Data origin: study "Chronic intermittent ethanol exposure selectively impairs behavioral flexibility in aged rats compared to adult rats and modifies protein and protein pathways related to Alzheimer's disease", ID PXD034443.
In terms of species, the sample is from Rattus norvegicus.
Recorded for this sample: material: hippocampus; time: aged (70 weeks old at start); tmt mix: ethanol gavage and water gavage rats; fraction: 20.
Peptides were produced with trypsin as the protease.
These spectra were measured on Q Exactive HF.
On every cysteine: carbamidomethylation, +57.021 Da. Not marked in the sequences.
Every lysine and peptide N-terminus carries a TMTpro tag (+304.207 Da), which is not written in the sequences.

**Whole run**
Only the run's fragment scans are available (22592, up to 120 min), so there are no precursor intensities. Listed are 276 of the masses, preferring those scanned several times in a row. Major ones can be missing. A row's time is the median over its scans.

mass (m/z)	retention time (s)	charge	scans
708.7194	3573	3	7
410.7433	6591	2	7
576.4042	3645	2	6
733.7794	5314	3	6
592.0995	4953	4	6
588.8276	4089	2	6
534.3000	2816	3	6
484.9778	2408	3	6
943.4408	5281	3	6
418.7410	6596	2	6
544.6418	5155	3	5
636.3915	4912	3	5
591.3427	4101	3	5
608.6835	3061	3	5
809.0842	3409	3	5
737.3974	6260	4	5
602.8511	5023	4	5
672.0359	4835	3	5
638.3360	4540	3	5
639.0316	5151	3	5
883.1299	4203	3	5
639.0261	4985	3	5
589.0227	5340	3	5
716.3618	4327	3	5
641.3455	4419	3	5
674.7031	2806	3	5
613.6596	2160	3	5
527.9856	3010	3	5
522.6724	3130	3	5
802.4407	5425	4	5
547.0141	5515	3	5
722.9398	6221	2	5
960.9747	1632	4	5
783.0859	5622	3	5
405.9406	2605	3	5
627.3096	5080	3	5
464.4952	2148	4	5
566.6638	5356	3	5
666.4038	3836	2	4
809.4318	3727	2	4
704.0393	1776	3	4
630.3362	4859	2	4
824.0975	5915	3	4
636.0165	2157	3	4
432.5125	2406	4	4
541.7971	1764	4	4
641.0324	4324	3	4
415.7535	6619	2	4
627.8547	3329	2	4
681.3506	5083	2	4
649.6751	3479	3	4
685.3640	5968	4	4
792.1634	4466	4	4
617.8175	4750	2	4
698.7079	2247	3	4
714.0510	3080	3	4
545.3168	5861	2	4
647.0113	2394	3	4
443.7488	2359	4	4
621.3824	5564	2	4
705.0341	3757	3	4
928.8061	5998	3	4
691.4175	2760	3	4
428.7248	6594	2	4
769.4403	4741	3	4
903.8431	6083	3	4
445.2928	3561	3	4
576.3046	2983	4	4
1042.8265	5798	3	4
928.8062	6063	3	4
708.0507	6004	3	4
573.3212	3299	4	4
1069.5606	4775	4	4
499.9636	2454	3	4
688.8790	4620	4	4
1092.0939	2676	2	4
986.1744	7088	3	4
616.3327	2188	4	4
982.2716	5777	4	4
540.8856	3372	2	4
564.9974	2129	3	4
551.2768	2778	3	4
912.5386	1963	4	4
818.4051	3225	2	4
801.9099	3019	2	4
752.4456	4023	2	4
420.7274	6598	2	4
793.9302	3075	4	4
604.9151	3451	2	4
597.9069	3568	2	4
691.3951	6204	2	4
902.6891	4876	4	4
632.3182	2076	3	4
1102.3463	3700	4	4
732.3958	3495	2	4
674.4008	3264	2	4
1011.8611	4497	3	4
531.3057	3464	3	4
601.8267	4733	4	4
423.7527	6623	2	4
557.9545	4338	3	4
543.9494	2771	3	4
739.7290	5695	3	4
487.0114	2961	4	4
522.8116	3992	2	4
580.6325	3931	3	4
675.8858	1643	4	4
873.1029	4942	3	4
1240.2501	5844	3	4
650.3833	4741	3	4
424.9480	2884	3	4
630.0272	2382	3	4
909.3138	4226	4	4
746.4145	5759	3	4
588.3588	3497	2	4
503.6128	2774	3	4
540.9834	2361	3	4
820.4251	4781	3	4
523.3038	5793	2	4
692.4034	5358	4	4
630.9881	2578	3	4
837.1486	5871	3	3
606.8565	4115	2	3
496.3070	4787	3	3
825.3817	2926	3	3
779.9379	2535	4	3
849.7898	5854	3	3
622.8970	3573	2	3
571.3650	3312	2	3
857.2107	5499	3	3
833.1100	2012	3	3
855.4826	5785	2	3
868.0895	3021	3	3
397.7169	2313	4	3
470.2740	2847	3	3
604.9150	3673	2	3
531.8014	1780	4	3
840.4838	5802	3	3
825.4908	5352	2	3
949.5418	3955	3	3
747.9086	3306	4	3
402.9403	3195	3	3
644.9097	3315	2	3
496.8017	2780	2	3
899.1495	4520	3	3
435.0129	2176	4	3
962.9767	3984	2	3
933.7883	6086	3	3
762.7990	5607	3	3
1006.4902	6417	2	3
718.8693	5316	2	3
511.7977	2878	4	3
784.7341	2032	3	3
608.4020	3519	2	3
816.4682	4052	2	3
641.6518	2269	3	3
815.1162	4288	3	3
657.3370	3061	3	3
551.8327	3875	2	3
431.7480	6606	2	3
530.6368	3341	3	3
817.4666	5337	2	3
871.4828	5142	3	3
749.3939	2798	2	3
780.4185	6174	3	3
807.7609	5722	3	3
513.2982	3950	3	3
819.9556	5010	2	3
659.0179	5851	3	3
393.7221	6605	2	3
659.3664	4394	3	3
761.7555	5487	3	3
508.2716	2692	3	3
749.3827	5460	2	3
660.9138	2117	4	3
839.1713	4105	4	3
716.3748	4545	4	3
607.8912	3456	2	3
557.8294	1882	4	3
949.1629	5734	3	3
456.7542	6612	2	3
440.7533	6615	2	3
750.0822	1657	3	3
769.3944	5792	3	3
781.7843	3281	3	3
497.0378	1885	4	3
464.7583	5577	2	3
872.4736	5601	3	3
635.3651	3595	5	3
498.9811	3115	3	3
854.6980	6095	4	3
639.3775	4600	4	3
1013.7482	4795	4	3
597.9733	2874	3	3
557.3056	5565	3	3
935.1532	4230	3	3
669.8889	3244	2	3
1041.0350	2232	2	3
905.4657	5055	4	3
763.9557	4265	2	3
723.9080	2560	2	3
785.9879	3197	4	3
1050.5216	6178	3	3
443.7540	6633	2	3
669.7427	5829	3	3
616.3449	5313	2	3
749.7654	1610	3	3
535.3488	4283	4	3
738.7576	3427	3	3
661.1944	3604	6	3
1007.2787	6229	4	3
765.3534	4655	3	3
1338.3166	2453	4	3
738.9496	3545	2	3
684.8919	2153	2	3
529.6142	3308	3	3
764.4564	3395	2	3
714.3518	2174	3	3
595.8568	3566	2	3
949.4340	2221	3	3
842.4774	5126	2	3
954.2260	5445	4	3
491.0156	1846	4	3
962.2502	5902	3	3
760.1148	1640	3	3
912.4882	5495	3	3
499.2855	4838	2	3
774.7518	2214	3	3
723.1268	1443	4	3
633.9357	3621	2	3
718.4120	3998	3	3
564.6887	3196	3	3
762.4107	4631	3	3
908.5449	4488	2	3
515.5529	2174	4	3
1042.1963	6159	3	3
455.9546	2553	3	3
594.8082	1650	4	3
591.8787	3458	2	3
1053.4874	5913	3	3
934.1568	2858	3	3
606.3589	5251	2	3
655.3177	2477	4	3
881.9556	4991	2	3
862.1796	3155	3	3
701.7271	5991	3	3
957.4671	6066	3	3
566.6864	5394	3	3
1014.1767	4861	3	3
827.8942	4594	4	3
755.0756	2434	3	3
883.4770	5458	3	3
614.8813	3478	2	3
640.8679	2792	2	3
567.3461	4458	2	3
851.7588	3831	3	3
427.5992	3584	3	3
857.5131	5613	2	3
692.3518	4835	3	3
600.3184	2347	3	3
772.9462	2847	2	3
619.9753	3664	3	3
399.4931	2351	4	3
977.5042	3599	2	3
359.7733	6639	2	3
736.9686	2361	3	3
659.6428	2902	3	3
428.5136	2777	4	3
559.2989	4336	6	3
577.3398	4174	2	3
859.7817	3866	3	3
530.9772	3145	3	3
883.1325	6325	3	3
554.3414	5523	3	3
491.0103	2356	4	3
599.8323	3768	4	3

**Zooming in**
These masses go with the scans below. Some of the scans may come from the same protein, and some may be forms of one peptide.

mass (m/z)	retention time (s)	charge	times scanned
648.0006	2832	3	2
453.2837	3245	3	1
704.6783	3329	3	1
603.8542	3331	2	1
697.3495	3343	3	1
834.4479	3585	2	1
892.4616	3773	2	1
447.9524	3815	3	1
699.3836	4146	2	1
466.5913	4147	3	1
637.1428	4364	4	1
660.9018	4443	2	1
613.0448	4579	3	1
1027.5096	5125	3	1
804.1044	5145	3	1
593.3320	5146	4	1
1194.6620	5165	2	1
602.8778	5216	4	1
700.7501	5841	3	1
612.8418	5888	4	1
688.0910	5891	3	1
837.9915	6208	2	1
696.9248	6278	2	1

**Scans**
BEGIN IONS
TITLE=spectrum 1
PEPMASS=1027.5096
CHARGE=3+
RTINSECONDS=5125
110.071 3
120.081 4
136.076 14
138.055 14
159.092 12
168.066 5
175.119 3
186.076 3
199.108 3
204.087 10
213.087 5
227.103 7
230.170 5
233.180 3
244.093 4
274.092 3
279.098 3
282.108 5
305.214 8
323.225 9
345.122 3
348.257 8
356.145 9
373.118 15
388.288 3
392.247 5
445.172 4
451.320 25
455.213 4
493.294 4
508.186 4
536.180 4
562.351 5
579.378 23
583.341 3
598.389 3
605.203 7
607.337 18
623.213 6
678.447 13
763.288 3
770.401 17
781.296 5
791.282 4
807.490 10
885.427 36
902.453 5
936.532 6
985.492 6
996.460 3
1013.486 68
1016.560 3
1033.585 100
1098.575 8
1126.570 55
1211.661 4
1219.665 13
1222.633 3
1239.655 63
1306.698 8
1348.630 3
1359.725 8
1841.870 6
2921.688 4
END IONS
Candidates:
- STNYDQILPDCYSWPEEVQK 99%
Source protein: NADP-dependent malic enzyme (Me1, P13697)
Ion assignments: 136.076: imm(Y); 159.092: imm(W); 199.108: PE-CO internal; 213.087: PD internal; 227.103: PE internal; 244.093: DQ internal; 279.098: YD internal; 305.214: whole tag; 356.145: PEE internal; 373.118: PDC internal; 392.247: b1; 451.320: y1; 455.213: PEEV internal; 493.294: b2; 536.180: PDCY internal; 562.351: y2-NH3; 579.378: y2; 607.337: b3; 623.213: PDCYS internal; 678.447: y3; 770.401: b4; 807.490: y4; 885.427: b5; 936.532: y5; 985.492: a6; 996.460: b6-NH3; 1013.486: b6; 1016.560: y6-NH3; 1033.585: y6; 1098.575: a7; 1126.570: b7; 1211.661: a8; 1219.665: y7; 1222.633: b8-NH3; 1239.655: b8; 1306.698: y8; 1841.870: y12

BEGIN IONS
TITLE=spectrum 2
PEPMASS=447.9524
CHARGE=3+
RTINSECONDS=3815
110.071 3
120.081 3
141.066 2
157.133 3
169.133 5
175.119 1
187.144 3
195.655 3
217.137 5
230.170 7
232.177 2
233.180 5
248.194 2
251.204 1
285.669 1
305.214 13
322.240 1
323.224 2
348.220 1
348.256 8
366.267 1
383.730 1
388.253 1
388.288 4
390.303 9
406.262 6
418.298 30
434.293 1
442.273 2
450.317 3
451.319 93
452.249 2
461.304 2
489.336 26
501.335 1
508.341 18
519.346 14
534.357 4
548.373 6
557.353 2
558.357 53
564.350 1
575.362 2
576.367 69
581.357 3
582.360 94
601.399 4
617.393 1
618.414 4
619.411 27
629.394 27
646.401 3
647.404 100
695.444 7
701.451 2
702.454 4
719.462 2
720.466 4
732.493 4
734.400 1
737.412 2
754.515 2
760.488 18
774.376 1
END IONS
Candidates:
- IASAIMK 99%
Source protein: Fumarate hydratase, mitochondrial (Fh, P14408)
Ion assignments: 305.214: whole tag; 390.303: a1; 418.298: b1; 434.293: y1-NH3; 442.273: precursor-NH3³⁺; 451.319: y1; 489.336: b2; 548.373: a3; 558.357: b3-H2O; 564.350: y2-H2O; 576.367: b3; 582.360: y2; 619.411: a4; 629.394: b4-H2O; 647.404: b4; 695.444: y3; 732.493: a5; 760.488: b5

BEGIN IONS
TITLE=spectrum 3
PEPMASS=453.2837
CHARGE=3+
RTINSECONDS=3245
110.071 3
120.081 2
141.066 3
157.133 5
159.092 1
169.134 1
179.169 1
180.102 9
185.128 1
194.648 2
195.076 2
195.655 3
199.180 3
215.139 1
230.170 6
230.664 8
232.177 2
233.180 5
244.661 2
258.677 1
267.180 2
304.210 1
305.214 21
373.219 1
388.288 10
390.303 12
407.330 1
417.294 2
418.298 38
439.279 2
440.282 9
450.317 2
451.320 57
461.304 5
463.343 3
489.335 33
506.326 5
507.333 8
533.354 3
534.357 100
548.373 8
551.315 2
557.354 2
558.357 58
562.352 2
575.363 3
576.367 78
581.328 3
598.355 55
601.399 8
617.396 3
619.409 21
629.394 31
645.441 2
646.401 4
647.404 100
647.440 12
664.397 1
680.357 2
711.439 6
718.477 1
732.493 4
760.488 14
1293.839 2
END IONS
Against scan 2, this peptide measures about 15.99 Da heavier. Shared peaks include scan 2's b1, b2, b3, b4, b5 and y1. Shifted by that mass: scan 2's y2 to 598.355, y3 to 711.439.
Candidates:
- IASAIM(+15.99)K 99%
Source protein: Fumarate hydratase, mitochondrial (Fh, P14408)
Ion assignments: 157.133: AI-CO internal; 185.128: AI internal; 305.214: whole tag; 390.303: a1; 418.298: b1; 451.320: y1; 489.335: b2; 534.357: y2-CH4SO; 548.373: a3; 558.357: b3-H2O; 576.367: b3; 581.328: y2-NH3; 598.355: y2; 619.409: a4; 629.394: b4-H2O; 647.404: b4; 647.440: y3-CH4SO; 711.439: y3; 718.477: y4-CH4SO; 732.493: a5; 760.488: b5

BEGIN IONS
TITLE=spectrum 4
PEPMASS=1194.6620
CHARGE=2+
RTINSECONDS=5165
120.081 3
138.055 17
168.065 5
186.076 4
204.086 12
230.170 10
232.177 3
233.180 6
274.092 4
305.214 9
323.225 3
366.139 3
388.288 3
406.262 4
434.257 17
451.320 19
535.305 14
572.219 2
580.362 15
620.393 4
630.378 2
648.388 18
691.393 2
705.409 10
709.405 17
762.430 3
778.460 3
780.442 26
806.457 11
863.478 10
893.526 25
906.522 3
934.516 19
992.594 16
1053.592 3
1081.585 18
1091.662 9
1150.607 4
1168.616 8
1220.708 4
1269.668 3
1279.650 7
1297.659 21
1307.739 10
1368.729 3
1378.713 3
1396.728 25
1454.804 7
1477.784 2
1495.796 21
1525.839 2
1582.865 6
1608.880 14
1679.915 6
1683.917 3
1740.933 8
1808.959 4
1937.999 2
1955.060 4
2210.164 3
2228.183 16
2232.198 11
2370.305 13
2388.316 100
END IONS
Candidates:
- ETLGTGAFSEVVLAEEK 99%
Source protein: calcium/calmodulin-dependent protein kinase (Camk1d, A6JLY7)
Ion assignments: 120.081: imm(F); 305.214: whole tag; 406.262: a1; 434.257: b1; 451.320: y1; 535.305: b2; 580.362: y2; 620.393: a3; 630.378: b3-H2O; 648.388: b3; 691.393: y3-H2O; 705.409: b4; 709.405: y3; 762.430: y4-H2O; 778.460: a5; 780.442: y4; 806.457: b5; 863.478: b6; 893.526: y5; 906.522: a7; 934.516: b7; 992.594: y6; 1053.592: a8; 1081.585: b8; 1091.662: y7; 1150.607: b9-H2O; 1168.616: b9; 1220.708: y8; 1269.668: a10; 1279.650: b10-H2O; 1297.659: b10; 1307.739: y9; 1368.729: a11; 1378.713: b11-H2O; 1396.728: b11; 1454.804: y10; 1477.784: b12-H2O; 1495.796: b12; 1525.839: y11; 1582.865: y12; 1608.880: b13; 1679.915: b14; 1683.917: y13; 1740.933: y14; 1808.959: b15; 1937.999: b16; 1955.060: y16; 2388.316: precursor

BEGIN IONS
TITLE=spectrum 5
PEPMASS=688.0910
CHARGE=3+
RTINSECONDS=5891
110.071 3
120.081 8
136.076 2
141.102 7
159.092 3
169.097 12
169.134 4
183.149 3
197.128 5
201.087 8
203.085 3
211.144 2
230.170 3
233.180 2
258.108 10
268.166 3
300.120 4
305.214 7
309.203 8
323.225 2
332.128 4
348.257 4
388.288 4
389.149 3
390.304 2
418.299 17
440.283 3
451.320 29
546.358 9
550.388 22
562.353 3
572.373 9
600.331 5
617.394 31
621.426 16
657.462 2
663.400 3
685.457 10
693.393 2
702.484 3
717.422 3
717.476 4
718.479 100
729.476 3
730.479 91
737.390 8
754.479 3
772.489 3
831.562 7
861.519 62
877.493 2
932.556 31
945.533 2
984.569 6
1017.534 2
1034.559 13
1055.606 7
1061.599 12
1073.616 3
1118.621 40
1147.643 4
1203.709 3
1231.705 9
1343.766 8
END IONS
Candidates:
- LQALMAEGLLPAVK 99%
Source protein: Nonsense-mediated mRNA decay factor (Smg5, E9PU03)
Ion assignments: 141.102: PA-CO internal; 169.097: PA internal; 183.149: LP-CO internal; 201.087: AE internal; 203.085: MA internal; 211.144: LP internal; 258.108: AEG internal; 268.166: PAV internal; 305.214: whole tag; 332.128: MAE internal; 389.149: MAEG internal; 390.304: a1; 418.299: b1; 451.320: y1; 546.358: b2; 550.388: y2; 617.394: b3; 621.426: y3; 702.484: a4; 718.479: y4; 730.479: b4; 831.562: y5; 861.519: b5; 932.556: b6; 1061.599: b7; 1118.621: b8; 1203.709: a9; 1231.705: b9

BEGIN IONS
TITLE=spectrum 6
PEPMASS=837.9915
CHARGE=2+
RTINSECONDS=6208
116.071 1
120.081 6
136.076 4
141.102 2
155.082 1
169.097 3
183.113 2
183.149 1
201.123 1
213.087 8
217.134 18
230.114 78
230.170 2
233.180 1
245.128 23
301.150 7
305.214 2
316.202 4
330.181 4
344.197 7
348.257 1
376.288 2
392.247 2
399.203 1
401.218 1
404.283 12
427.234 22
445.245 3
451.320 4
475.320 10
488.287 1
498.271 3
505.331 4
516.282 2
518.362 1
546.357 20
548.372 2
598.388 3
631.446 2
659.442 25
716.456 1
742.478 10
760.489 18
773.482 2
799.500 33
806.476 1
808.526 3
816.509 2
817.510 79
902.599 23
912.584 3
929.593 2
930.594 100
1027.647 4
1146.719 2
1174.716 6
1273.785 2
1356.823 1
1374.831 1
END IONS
Candidates:
- VAALTGLPFVTAPN 99%
Source protein: Fumarate hydratase, mitochondrial (Fh, P14408)
Ion assignments: 120.081: imm(F); 141.102: AP-CO internal; 169.097: AP internal; 183.113: VT-H2O internal; 201.123: VT internal; 213.087: y2-NH3; 217.134: PF-CO internal; 230.114: y2; 245.128: PF internal; 301.150: y3; 305.214: whole tag; 344.197: PFV internal; 376.288: a1; 404.283: b1; 445.245: PFVT internal; 475.320: b2; 516.282: PFVTA internal; 518.362: a3; 546.357: b3; 631.446: a4; 659.442: b4; 742.478: b5-H2O; 760.489: b5; 799.500: b6-H2O; 817.510: b6; 902.599: a7; 912.584: b7-H2O; 930.594: b7; 1027.647: b8; 1146.719: a9; 1174.716: b9; 1273.785: b10; 1356.823: b11-H2O; 1374.831: b11

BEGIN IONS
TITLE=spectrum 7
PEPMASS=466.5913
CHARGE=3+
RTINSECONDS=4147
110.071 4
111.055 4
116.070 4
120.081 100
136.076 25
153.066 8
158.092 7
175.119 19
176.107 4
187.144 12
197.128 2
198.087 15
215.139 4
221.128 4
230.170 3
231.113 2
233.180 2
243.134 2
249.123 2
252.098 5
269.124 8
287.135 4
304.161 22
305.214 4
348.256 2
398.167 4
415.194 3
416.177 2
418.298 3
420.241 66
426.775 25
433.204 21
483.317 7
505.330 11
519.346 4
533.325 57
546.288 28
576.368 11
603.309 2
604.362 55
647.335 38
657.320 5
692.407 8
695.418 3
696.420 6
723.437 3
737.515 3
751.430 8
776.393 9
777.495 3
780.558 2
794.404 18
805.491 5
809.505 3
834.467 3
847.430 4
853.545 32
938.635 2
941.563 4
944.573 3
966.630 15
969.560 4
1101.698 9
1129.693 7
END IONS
Candidates:
- DLAFTLEER 99%
Source protein: NADP-dependent malic enzyme (Me1, P13697)
Ion assignments: 120.081: imm(F); 158.092: y1-NH3; 175.119: y1; 187.144: TL-CO internal; 197.128: TL-H2O internal; 215.139: TL internal; 221.128: FT-CO internal; 231.113: FT-H2O internal; 243.134: LE internal; 249.123: FT internal; 287.135: y2-NH3; 304.161: y2; 305.214: whole tag; 415.194: y3-H2O; 416.177: y3-NH3; 420.241: b1; 433.204: y3; 505.330: a2; 533.325: b2; 546.288: y4; 576.368: a3; 604.362: b3; 647.335: y5; 723.437: a4; 751.430: b4; 776.393: y6-H2O; 794.404: y6; 834.467: b5-H2O; 847.430: y7-H2O

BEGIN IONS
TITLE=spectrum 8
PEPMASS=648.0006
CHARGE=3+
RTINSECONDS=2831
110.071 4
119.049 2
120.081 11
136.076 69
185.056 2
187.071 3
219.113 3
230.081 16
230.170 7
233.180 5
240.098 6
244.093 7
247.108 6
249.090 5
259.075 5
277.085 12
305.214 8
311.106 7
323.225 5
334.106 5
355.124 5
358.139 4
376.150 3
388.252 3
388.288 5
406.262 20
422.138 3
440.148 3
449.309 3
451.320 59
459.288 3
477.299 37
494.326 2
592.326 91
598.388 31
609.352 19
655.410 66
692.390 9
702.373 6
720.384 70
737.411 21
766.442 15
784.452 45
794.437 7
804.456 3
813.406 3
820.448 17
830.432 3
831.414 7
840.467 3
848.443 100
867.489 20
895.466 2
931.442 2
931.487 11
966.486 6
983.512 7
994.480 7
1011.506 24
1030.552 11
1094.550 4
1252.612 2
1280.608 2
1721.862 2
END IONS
Candidates:
- TADQQYM(+15.99)EGFK 99%
Source protein: Hsp90 co-chaperone Cdc37 (Cdc37, Q63692)
Ion assignments: 120.081: imm(F); 136.076: imm(Y); 187.071: AD internal; 244.093: DQ internal; 249.090: M(+15.99)E-CO internal; 259.075: M(+15.99)E-H2O internal; 277.085: M(+15.99)E internal; 305.214: whole tag; 311.106: YM(+15.99) internal; 334.106: M(+15.99)EG internal; 406.262: b1; 422.138: YM(+15.99)E-H2O internal; 440.148: YM(+15.99)E internal; 449.309: a2; 451.320: y1; 459.288: b2-H2O; 477.299: b2; 592.326: b3; 598.388: y2; 655.410: y3; 692.390: a4; 702.373: b4-H2O; 720.384: b4; 766.442: y4-H2O; 784.452: y4; 820.448: a5; 830.432: b5-H2O; 831.414: b5-NH3; 848.443: b5; 867.489: y5-CH4SO; 931.487: y5; 983.512: a6; 994.480: b6-NH3; 1011.506: b6; 1030.552: y6-CH4SO; 1094.550: y6; 1280.608: b9-CH4SO

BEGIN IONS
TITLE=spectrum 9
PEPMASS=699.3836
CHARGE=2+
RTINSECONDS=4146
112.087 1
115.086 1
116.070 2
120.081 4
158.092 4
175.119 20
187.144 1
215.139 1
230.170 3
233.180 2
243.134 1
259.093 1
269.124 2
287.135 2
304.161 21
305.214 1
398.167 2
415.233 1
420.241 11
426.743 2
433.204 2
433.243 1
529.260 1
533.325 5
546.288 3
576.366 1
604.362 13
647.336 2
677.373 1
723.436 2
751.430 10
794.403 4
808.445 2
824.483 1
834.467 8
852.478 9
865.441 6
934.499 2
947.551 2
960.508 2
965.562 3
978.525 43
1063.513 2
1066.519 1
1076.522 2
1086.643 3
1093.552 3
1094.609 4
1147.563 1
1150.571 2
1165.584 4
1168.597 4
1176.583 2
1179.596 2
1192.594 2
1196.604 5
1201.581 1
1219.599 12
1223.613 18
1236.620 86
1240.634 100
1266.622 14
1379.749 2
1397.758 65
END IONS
The same neutral mass as scan 7, in a different charge state and at about the same time. Recurring here: scan 7's b3, b4, y1, y2, y3, y4, y5 and y6.
Candidates:
- DLAFTLEER 99%
Source protein: NADP-dependent malic enzyme (Me1, P13697)
Ion assignments: 112.087: imm(R-NH3); 120.081: imm(F); 158.092: y1-NH3; 175.119: y1; 287.135: y2-NH3; 304.161: y2; 305.214: whole tag; 420.241: b1; 433.204: y3; 433.243: LAFT internal; 529.260: y4-NH3; 533.325: b2; 546.288: y4; 576.366: a3; 604.362: b3; 647.336: y5; 723.436: a4; 751.430: b4; 794.403: y6; 824.483: a5; 834.467: b5-H2O; 852.478: b5; 865.441: y7; 947.551: b6-H2O; 960.508: y8-H2O; 965.562: b6; 978.525: y8; 1094.609: b7; 1397.758: precursor

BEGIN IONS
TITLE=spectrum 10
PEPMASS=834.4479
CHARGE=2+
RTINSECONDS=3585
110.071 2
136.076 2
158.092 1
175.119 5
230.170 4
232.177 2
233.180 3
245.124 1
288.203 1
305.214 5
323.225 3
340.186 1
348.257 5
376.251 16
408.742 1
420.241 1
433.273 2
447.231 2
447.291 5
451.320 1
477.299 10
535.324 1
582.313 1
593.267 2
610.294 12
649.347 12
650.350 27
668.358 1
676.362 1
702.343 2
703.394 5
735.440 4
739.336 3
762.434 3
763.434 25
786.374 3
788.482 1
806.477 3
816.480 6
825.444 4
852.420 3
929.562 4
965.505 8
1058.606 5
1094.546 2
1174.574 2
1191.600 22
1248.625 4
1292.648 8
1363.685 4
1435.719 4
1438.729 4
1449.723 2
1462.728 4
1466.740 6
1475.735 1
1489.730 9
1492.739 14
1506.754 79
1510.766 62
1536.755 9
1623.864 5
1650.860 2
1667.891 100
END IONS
Candidates:
- ATPELLEYGQSR 99%
Source protein: Chloride channel protein 2 (Clcn2, P35525)
Ion assignments: 136.076: imm(Y); 158.092: y1-NH3; 175.119: y1; 245.124: y2-NH3; 305.214: whole tag; 340.186: PEL internal; 348.257: a1; 376.251: b1; 447.231: y4; 477.299: b2; 582.313: PELLE internal; 593.267: y5-NH3; 610.294: y5; 703.394: b4; 739.336: y6; 788.482: a5; 816.480: b5; 825.444: precursor-H2O²⁺; 852.420: y7; 929.562: b6; 965.505: y8; 1058.606: b7; 1094.546: y9; 1174.574: y10-NH3; 1191.600: y10; 1292.648: y11; 1667.891: precursor

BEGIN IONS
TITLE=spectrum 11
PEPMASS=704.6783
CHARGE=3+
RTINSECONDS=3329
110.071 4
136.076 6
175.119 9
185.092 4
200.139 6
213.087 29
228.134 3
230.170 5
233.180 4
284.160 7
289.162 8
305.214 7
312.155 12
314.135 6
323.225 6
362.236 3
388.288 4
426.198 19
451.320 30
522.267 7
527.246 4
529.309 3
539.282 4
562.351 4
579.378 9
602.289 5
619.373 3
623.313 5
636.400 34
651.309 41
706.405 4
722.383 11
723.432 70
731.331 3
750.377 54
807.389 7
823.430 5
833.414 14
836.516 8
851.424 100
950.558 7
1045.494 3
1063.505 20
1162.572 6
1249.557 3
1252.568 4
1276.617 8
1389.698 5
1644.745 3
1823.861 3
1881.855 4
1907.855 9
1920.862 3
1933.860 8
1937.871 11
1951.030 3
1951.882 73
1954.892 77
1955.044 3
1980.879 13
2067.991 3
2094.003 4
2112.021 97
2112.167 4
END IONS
Candidates: no reliable match

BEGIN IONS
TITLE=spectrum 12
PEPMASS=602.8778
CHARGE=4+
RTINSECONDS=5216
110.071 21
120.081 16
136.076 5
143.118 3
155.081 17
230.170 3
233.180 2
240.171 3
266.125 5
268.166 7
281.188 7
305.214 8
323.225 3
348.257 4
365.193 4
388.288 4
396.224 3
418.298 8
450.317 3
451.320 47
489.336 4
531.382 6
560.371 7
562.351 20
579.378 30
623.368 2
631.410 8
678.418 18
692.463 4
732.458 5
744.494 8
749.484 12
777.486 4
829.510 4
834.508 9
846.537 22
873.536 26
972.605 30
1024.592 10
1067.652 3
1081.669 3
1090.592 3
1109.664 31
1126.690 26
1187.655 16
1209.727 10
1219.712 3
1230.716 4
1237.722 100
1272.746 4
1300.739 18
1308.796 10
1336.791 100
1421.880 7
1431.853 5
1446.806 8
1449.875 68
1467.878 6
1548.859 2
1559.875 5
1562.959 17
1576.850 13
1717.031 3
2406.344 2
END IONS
Candidates:
- IAAALEVHQVLLPGLQK 99%
Source protein: Fumarate hydratase, mitochondrial (Fh, P14408)
Ion assignments: 110.071: imm(H); 155.081: PG internal; 266.125: HQ internal; 268.166: LPG internal; 305.214: whole tag; 365.193: VHQ internal; 396.224: PGLQ internal; 418.298: b1; 451.320: y1; 489.336: b2; 560.371: b3; 562.351: y2-NH3; 579.378: y2; 631.410: b4; 692.463: y3; 732.458: y4-NH3; 744.494: b5; 749.484: y4; 829.510: y5-NH3; 846.537: y5; 873.536: b6; 972.605: b7; 1081.669: a8; 1109.664: b8; 1209.727: a9; 1219.712: b9-H2O; 1237.722: b9; 1308.796: a10; 1336.791: b10; 1421.880: a11; 1431.853: b11-H2O; 1449.875: b11; 1562.959: b12; 1717.031: b14

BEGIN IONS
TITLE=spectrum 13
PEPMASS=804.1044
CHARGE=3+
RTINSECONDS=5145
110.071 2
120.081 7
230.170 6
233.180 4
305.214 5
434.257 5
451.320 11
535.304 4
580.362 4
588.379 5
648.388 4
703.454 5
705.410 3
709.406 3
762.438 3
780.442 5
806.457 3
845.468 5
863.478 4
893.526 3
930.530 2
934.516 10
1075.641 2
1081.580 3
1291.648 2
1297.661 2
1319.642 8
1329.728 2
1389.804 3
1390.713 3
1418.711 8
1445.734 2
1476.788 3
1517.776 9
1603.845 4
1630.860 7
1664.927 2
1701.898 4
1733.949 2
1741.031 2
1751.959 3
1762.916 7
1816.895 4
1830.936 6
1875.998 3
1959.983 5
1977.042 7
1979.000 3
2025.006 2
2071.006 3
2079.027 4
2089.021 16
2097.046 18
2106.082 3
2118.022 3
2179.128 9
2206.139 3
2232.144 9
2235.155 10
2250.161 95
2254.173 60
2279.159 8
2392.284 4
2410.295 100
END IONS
Compared with scan 4, this peptide measures about 21.98 Da heavier. Shared peaks include that scan's b6, b7, b8, y1, y2, y3, y4 and y5. Shifted by that mass: scan 4's b10 to 1319.642, b11 to 1418.711, b12 to 1517.776, b13 to 1630.860, b14 to 1701.898.
Candidates:
- ETLGTGAFSEVVLAEEK with a sodium ion in place of a proton (+21.982 Da) (unlocalised) 90%
Source protein: calcium/calmodulin-dependent protein kinase (Camk1d, A6JLY7)
Ion assignments: 120.081: imm(F); 305.214: whole tag; 434.257: b1; 451.320: y1; 535.304: b2; 580.362: y2; 648.388: b3; 705.410: b4; 709.406: y3; 762.438: y4-H2O; 780.442: y4; 806.457: b5; 845.468: b6-H2O; 863.478: b6; 893.526: y5; 934.516: b7; 1081.580: b8; 1291.648: a10; 1319.642: b10; 1329.728: y9; 1390.713: a11; 1418.711: b11; 1476.788: y10; 1517.776: b12; 1630.860: b13; 1701.898: b14; 1762.916: y14; 1830.936: b15; 1875.998: y15; 1959.983: b16; 1977.042: y16; 2410.295: precursor

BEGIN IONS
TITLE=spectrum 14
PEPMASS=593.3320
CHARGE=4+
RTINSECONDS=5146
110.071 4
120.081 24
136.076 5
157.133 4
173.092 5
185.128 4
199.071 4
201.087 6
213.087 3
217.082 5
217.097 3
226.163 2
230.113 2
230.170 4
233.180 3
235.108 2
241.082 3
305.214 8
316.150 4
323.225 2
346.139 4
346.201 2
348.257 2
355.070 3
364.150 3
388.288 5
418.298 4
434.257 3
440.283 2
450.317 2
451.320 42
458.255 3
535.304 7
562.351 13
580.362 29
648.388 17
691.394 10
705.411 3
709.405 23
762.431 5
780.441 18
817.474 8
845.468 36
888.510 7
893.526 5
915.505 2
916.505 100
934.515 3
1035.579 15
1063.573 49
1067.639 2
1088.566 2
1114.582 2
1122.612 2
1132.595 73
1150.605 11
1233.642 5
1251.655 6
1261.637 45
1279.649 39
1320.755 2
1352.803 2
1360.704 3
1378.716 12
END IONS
Against scan 4, this peptide measures about 18.01 Da lighter. The peaks in common include that scan's b2, b3, b4, y1, y2, y3, y4 and y5. Shifted by that mass: scan 4's b6 to 845.468, b7 to 916.505, b8 to 1063.573, b9 to 1150.605, b10 to 1279.649.
Candidates:
- ETLGT(-18.01)GAFSEVVLAEEK 80%
- ETLGTGAFS(-18.01)EVVLAEEK 5%
The site of the modification is ambiguous.
Source protein: calcium/calmodulin-dependent protein kinase (Camk1d, A6JLY7)
Ion assignments (top candidate): 120.081: imm(F); 157.133: LA-CO internal; 173.092: AE-CO internal; 185.128: LA internal; 199.071: SE-H2O internal; 201.087: AE internal; 217.082: SE internal; 217.097: FS-H2O internal; 226.163: y1²⁺; 235.108: FS internal; 305.214: whole tag; 316.150: SEV internal; 346.139: FSE-H2O internal; 346.201: y3-H2O²⁺; 364.150: FSE internal; 434.257: b1; 451.320: y1; 535.304: b2; 562.351: y2-H2O; 580.362: y2; 648.388: b3; 691.394: y3-H2O; 705.411: b4; 709.405: y3; 762.431: y4-H2O; 780.441: y4; 817.474: a6; 845.468: b6; 888.510: a7; 893.526: y5; 916.505: b7; 1035.579: a8; 1063.573: b8; 1122.612: a9; 1132.595: b9-H2O; 1150.605: b9; 1251.655: a10; 1261.637: b10-H2O; 1279.649: b10; 1360.704: b11-H2O; 1378.716: b11

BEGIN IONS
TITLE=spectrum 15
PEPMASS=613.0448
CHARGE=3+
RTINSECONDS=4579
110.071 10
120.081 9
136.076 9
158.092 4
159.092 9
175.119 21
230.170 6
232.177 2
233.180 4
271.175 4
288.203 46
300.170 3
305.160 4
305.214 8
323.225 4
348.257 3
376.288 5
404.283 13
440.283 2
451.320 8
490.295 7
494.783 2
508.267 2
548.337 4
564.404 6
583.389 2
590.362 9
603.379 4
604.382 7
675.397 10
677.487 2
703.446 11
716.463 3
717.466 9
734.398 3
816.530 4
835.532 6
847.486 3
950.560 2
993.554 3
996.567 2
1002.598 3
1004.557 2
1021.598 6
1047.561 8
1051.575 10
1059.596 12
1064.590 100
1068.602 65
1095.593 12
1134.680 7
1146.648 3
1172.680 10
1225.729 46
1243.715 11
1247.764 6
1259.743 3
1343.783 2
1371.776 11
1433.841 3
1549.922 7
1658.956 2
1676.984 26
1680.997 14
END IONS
Candidates:
- VWLLADKDLR 99%
Source protein: RNA polymerase II-associated protein 1 (Rpap1, Q3T1I9)
Ion assignments: 158.092: y1-NH3; 159.092: imm(W); 175.119: y1; 271.175: y2-NH3; 288.203: y2; 305.214: whole tag; 376.288: a1; 404.283: b1; 590.362: b2; 703.446: b3; 734.398: ADKD internal; 816.530: b4; 835.532: y4; 950.560: y5; 1002.598: b6; 1021.598: y6; 1134.680: y7; 1247.764: y8; 1433.841: y9; 1549.922: b8

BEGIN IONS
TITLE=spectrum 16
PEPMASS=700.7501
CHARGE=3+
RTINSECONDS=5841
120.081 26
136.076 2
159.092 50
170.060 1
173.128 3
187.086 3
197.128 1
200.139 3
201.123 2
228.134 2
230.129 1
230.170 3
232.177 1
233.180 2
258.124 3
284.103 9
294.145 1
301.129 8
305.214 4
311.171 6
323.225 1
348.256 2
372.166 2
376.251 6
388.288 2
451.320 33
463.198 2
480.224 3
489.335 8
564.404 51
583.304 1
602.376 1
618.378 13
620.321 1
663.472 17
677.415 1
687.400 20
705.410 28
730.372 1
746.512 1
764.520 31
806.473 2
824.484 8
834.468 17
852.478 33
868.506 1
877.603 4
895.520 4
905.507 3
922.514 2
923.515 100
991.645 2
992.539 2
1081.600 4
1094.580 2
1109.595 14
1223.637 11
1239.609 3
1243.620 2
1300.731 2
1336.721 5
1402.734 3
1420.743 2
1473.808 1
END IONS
Candidates:
- AIESFAWNITVLK 99%
Source protein: Inactive phospholipase C-like protein 1 (Plcl1, Q62688)
Ion assignments: 120.081: imm(F); 159.092: imm(W); 173.128: TV-CO internal; 200.139: NI-CO internal; 201.123: TV internal; 228.134: NI internal; 230.129: AW-CO internal; 258.124: AW internal; 301.129: WN internal; 305.214: whole tag; 348.256: a1; 372.166: AWN internal; 376.251: b1; 451.320: y1; 489.335: b2; 564.404: y2; 618.378: b3; 663.472: y3; 677.415: a4; 687.400: b4-H2O; 705.410: b4; 746.512: y4-H2O; 764.520: y4; 824.484: a5; 834.468: b5-H2O; 852.478: b5; 877.603: y5; 895.520: a6; 905.507: b6-H2O; 923.515: b6; 991.645: y6; 1081.600: a7; 1109.595: b7; 1223.637: b8; 1336.721: b9; 1420.743: b10-NH3

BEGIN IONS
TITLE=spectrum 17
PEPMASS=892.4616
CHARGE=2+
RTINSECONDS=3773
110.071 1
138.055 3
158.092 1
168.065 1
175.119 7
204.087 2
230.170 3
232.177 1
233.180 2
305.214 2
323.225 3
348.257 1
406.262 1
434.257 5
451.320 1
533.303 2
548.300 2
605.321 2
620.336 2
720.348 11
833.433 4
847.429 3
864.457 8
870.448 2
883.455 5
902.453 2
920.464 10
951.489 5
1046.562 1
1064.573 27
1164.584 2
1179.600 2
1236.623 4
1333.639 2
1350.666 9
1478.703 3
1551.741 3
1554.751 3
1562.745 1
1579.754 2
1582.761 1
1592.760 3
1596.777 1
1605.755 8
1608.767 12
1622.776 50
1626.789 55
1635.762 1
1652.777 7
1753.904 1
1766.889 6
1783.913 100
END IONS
Candidates:
- ENGDLSPFSGTSLR 99%
Source protein: 1-phosphatidylinositol 4,5-bisphosphate phosphodiesterase gamma-1 (Plcg1, P10686)
Ion assignments: 158.092: y1-NH3; 175.119: y1; 305.214: whole tag; 406.262: a1; 434.257: b1; 533.303: y5; 548.300: b2; 605.321: b3; 620.336: y6; 720.348: b4; 833.433: b5; 847.429: y8-NH3; 864.457: y8; 883.455: precursor-H2O²⁺; 902.453: b6-H2O; 920.464: b6; 951.489: y9; 1046.562: y10-H2O; 1064.573: y10; 1164.584: b8; 1179.600: y11; 1236.623: y12; 1333.639: y13-NH3; 1350.666: y13; 1478.703: b12-H2O; 1783.913: precursor

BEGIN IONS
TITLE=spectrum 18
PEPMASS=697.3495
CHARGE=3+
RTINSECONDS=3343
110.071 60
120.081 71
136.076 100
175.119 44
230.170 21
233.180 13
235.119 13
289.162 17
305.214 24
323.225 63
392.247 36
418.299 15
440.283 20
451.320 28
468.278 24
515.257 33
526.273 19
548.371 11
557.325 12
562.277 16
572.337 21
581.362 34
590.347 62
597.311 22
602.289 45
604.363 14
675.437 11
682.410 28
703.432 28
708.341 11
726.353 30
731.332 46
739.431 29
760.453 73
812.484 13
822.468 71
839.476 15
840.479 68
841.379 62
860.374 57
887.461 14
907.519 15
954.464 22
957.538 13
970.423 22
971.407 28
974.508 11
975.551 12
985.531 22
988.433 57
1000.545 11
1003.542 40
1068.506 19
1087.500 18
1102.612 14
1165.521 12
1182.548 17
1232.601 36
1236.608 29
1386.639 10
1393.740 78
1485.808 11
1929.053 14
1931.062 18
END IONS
Candidates:
- YLTGTYVQEESPEGGR 99%
Source protein: Arf-GAP with GTPase, ANK repeat and PH domain-containing protein 3 (Agap3, A0A0G2K2D4)
Ion assignments: 136.076: imm(Y); 175.119: y1; 289.162: y3; 305.214: whole tag; 440.283: a1; 468.278: b1; 515.257: y5; 581.362: b2; 602.289: y6; 682.410: b3; 731.332: y7; 739.431: b4; 812.484: a5; 822.468: b5-H2O; 840.479: b5; 860.374: y8; 970.423: y9-H2O; 971.407: y9-NH3; 975.551: a6; 985.531: b6-H2O; 988.433: y9; 1003.542: b6; 1087.500: y10; 1102.612: b7

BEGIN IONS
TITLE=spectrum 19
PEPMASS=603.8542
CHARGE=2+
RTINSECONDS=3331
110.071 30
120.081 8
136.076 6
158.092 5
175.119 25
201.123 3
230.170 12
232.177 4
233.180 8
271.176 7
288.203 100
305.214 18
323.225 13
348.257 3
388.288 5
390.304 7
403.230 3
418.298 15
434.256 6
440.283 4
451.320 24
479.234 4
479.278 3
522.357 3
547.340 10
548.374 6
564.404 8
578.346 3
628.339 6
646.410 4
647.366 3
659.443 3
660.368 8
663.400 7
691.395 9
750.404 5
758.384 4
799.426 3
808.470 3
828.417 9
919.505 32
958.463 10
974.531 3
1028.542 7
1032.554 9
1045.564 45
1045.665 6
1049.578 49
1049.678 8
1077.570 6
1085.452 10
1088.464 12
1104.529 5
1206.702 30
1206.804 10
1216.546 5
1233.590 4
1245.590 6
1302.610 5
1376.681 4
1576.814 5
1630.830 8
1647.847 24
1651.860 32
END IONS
Candidates:
- IEGSIDIR 99%
Source protein: 1-phosphatidylinositol 4,5-bisphosphate phosphodiesterase gamma-1 (Plcg1, P10686)
Ion assignments: 158.092: y1-NH3; 175.119: y1; 271.176: y2-NH3; 288.203: y2; 305.214: whole tag; 390.304: a1; 403.230: y3; 418.298: b1; 547.340: b2; 660.368: y6; 663.400: a4; 691.395: b4; 919.505: b6; 1206.702: precursor

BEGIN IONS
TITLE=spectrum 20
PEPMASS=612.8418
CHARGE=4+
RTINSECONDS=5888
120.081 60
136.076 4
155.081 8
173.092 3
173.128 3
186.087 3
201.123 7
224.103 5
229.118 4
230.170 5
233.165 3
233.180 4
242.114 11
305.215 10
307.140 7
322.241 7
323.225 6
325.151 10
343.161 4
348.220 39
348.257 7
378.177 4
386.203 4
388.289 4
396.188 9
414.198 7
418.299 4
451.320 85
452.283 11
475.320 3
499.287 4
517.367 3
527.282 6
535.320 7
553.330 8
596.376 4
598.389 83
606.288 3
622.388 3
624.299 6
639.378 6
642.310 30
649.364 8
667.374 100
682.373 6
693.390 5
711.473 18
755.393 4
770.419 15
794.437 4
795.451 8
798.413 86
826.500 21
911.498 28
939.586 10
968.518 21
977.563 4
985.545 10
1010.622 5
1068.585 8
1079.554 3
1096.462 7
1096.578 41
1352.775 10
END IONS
Candidates:
- FTNMLGQPGSTALDLFK 99%
Source protein: Pre-mRNA processing factor 40 homolog A (Prpf40a, A0ABK0LZG3)
Ion assignments: 120.081: imm(F); 155.081: PG internal; 173.092: TA internal; 186.087: GQ internal; 201.123: LD-CO internal; 224.103: PGS-H2O internal; 229.118: LD internal; 242.114: PGS internal; 305.215: whole tag; 343.161: PGST internal; 414.198: PGSTA internal; 451.320: y1; 452.283: b1; 527.282: PGSTAL internal; 535.320: b2-H2O; 553.330: b2; 598.389: y2; 639.378: a3; 649.364: b3-H2O; 667.374: b3; 711.473: y3; 770.419: a4; 798.413: b4; 826.500: y4; 911.498: b5; 939.586: y5; 968.518: b6; 1010.622: y6; 1068.585: a7; 1079.554: b7-NH3; 1096.578: b7; 1352.775: y10

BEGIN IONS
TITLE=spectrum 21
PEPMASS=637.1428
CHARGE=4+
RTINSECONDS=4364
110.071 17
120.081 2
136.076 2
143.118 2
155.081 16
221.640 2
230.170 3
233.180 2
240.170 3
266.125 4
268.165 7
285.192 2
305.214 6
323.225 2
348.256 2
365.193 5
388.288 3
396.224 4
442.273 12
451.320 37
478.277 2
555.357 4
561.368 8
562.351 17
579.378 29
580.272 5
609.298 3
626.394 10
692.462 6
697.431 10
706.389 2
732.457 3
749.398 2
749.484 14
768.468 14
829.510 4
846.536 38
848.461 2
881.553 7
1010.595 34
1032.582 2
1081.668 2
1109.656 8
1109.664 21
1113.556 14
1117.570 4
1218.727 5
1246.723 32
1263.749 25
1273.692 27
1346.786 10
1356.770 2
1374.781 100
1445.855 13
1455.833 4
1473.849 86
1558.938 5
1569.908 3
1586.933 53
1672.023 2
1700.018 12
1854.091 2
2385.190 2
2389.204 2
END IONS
Against scan 12, this peptide measures about 137.06 Da heavier. The peaks in common include that scan's y1, y2, y3, y4 and y5. Moved by the same mass: that scan's b1 to 555.357 (b2 here), b2 to 626.394 (b3 here), b3 to 697.431 (b4 here), b4 to 768.468 (b5 here), b5 to 881.553 (b6 here).
Candidates:
- HIAAALEVHQVLLPGLQK 99%
Source protein: Fumarate hydratase, mitochondrial (Fh, P14408)
Ion assignments: 110.071: imm(H); 155.081: PG internal; 221.640: b1²⁺; 266.125: HQ internal; 268.165: LPG internal; 305.214: whole tag; 365.193: VHQ internal; 396.224: PGLQ internal; 442.273: b1; 451.320: y1; 478.277: HQVL internal; 555.357: b2; 561.368: y2-H2O; 562.351: y2-NH3; 579.378: y2; 626.394: b3; 692.462: y3; 697.431: b4; 732.457: y4-NH3; 749.484: y4; 768.468: b5; 829.510: y5-NH3; 846.536: y5; 881.553: b6; 1010.595: b7; 1081.668: a8; 1109.664: b8; 1218.727: a9; 1246.723: b9; 1346.786: a10; 1356.770: b10-H2O; 1374.781: b10; 1445.855: a11; 1455.833: b11-H2O; 1473.849: b11; 1558.938: a12; 1569.908: b12-NH3; 1586.933: b12; 1672.023: a13; 1700.018: b13; 1854.091: b15

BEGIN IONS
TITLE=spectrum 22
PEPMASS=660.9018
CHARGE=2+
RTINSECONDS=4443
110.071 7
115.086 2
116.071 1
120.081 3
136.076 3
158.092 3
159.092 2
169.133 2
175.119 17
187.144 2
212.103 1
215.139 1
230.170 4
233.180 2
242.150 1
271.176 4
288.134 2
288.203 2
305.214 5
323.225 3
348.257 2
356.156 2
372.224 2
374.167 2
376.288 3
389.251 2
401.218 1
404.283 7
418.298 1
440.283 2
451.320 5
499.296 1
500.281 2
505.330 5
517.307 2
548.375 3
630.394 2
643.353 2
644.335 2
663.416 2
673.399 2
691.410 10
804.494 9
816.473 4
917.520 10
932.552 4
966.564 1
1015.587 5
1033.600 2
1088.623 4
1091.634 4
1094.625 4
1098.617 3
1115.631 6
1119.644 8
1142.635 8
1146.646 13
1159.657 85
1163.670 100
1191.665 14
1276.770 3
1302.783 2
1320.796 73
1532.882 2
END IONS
Candidates:
- VTWLQTIR 99%
Source protein: Chaperone Ric-8A (Ric8a, Q80ZG1)
Ion assignments: 158.092: y1-NH3; 159.092: imm(W); 175.119: y1; 271.176: y2-NH3; 288.203: y2; 305.214: whole tag; 372.224: y3-NH3; 376.288: a1; 389.251: y3; 401.218: TWL internal; 404.283: b1; 499.296: y4-H2O; 500.281: y4-NH3; 505.330: b2; 517.307: y4; 630.394: y5; 663.416: a3; 673.399: b3-H2O; 691.410: b3; 804.494: b4; 816.473: y6; 917.520: y7; 932.552: b5; 1015.587: b6-H2O; 1033.600: b6; 1320.796: precursor

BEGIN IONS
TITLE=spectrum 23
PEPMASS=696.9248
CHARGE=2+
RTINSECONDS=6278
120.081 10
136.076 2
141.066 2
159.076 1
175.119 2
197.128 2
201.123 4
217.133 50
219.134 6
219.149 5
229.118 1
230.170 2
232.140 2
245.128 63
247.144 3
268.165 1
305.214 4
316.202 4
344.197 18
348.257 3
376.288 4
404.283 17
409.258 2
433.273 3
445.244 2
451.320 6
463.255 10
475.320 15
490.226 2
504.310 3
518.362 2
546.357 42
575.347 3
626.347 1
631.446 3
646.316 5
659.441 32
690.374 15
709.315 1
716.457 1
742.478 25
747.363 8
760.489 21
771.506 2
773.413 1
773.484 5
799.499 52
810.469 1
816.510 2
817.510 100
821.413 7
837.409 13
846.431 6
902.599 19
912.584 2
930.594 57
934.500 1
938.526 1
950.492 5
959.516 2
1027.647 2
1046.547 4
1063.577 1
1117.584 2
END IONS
Against scan 6, the neutral mass is about 282.13 Da lighter. The peaks in common include that scan's b1, b2, b3, b4, b5, b6, b7 and b8.
Candidates:
- VAALTGLPFVT 99%
Source protein: Fumarate hydratase, mitochondrial (Fh, P14408)
Ion assignments: 120.081: imm(F); 141.066: TG-H2O internal; 159.076: TG internal; 201.123: y2-H2O; 217.133: PF-CO internal; 219.134: y2; 219.149: FV-CO internal; 245.128: PF internal; 247.144: FV internal; 268.165: GLP internal; 305.214: whole tag; 344.197: PFV internal; 376.288: a1; 404.283: b1; 445.244: y4-H2O; 463.255: y4; 475.320: b2; 518.362: a3; 546.357: b3; 631.446: a4; 659.441: b4; 742.478: b5-H2O; 760.489: b5; 799.499: b6-H2O; 817.510: b6; 902.599: a7; 912.584: b7-H2O; 930.594: b7; 1027.647: b8

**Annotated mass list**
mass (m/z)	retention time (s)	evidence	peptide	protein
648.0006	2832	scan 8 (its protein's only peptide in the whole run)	TADQQYM(+15.99)EGFK	Cdc37 (rests on one peptide)
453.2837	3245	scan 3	IASAIM(+15.99)K	Fh
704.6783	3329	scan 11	unknown	-
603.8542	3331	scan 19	IEGSIDIR	Plcg1
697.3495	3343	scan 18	YLTGTYVQEESPEGGR	Agap3
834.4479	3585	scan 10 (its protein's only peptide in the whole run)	ATPELLEYGQSR	Clcn2 (rests on one peptide)
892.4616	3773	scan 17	ENGDLSPFSGTSLR	Plcg1
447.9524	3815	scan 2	IASAIMK	Fh
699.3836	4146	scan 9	DLAFTLEER	Me1
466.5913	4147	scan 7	DLAFTLEER	Me1
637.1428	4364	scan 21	HIAAALEVHQVLLPGLQK	Fh
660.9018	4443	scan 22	VTWLQTIR	Ric8a
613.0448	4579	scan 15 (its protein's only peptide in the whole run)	VWLLADKDLR	Rpap1 (rests on one peptide)
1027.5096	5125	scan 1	STNYDQILPDCYSWPEEVQK	Me1
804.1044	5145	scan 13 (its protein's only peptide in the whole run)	ETLGTGAFSEVVLAEEK with a sodium ion in place of a proton (+21.982 Da) (unlocalised)	Camk1d (rests on one peptide)
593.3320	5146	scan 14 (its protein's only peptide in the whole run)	ETLGT(-18.01)GAFSEVVLAEEK (site uncertain)	Camk1d (rests on one peptide)
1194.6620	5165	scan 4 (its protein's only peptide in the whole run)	ETLGTGAFSEVVLAEEK	Camk1d (rests on one peptide)
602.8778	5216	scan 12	IAAALEVHQVLLPGLQK	Fh
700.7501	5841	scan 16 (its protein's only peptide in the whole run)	AIESFAWNITVLK	Plcl1 (rests on one peptide)
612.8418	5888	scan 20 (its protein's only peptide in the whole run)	FTNMLGQPGSTALDLFK	Prpf40a (rests on one peptide)
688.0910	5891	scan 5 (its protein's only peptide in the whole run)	LQALMAEGLLPAVK	Smg5 (rests on one peptide)
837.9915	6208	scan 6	VAALTGLPFVTAPN	Fh
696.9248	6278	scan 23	VAALTGLPFVT	Fh

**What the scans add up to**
- Scans 1, 7 and 9: 2 peptides of NADP-dependent malic enzyme (Me1, P13697). These scans cover residues 27-35 and 546-565 of its 572 residues.
- Scans 2, 3, 6, 12, 21 and 23: 5 peptides of Fumarate hydratase, mitochondrial (Fh, P14408). These scans cover residues 113-119, 193-210 and 294-307 of its 507 residues.
- Scans 17 and 19: 2 peptides of 1-phosphatidylinositol 4,5-bisphosphate phosphodiesterase gamma-1 (Plcg1, P10686). These scans cover residues 69-76 and 1216-1229 of its 1290 residues.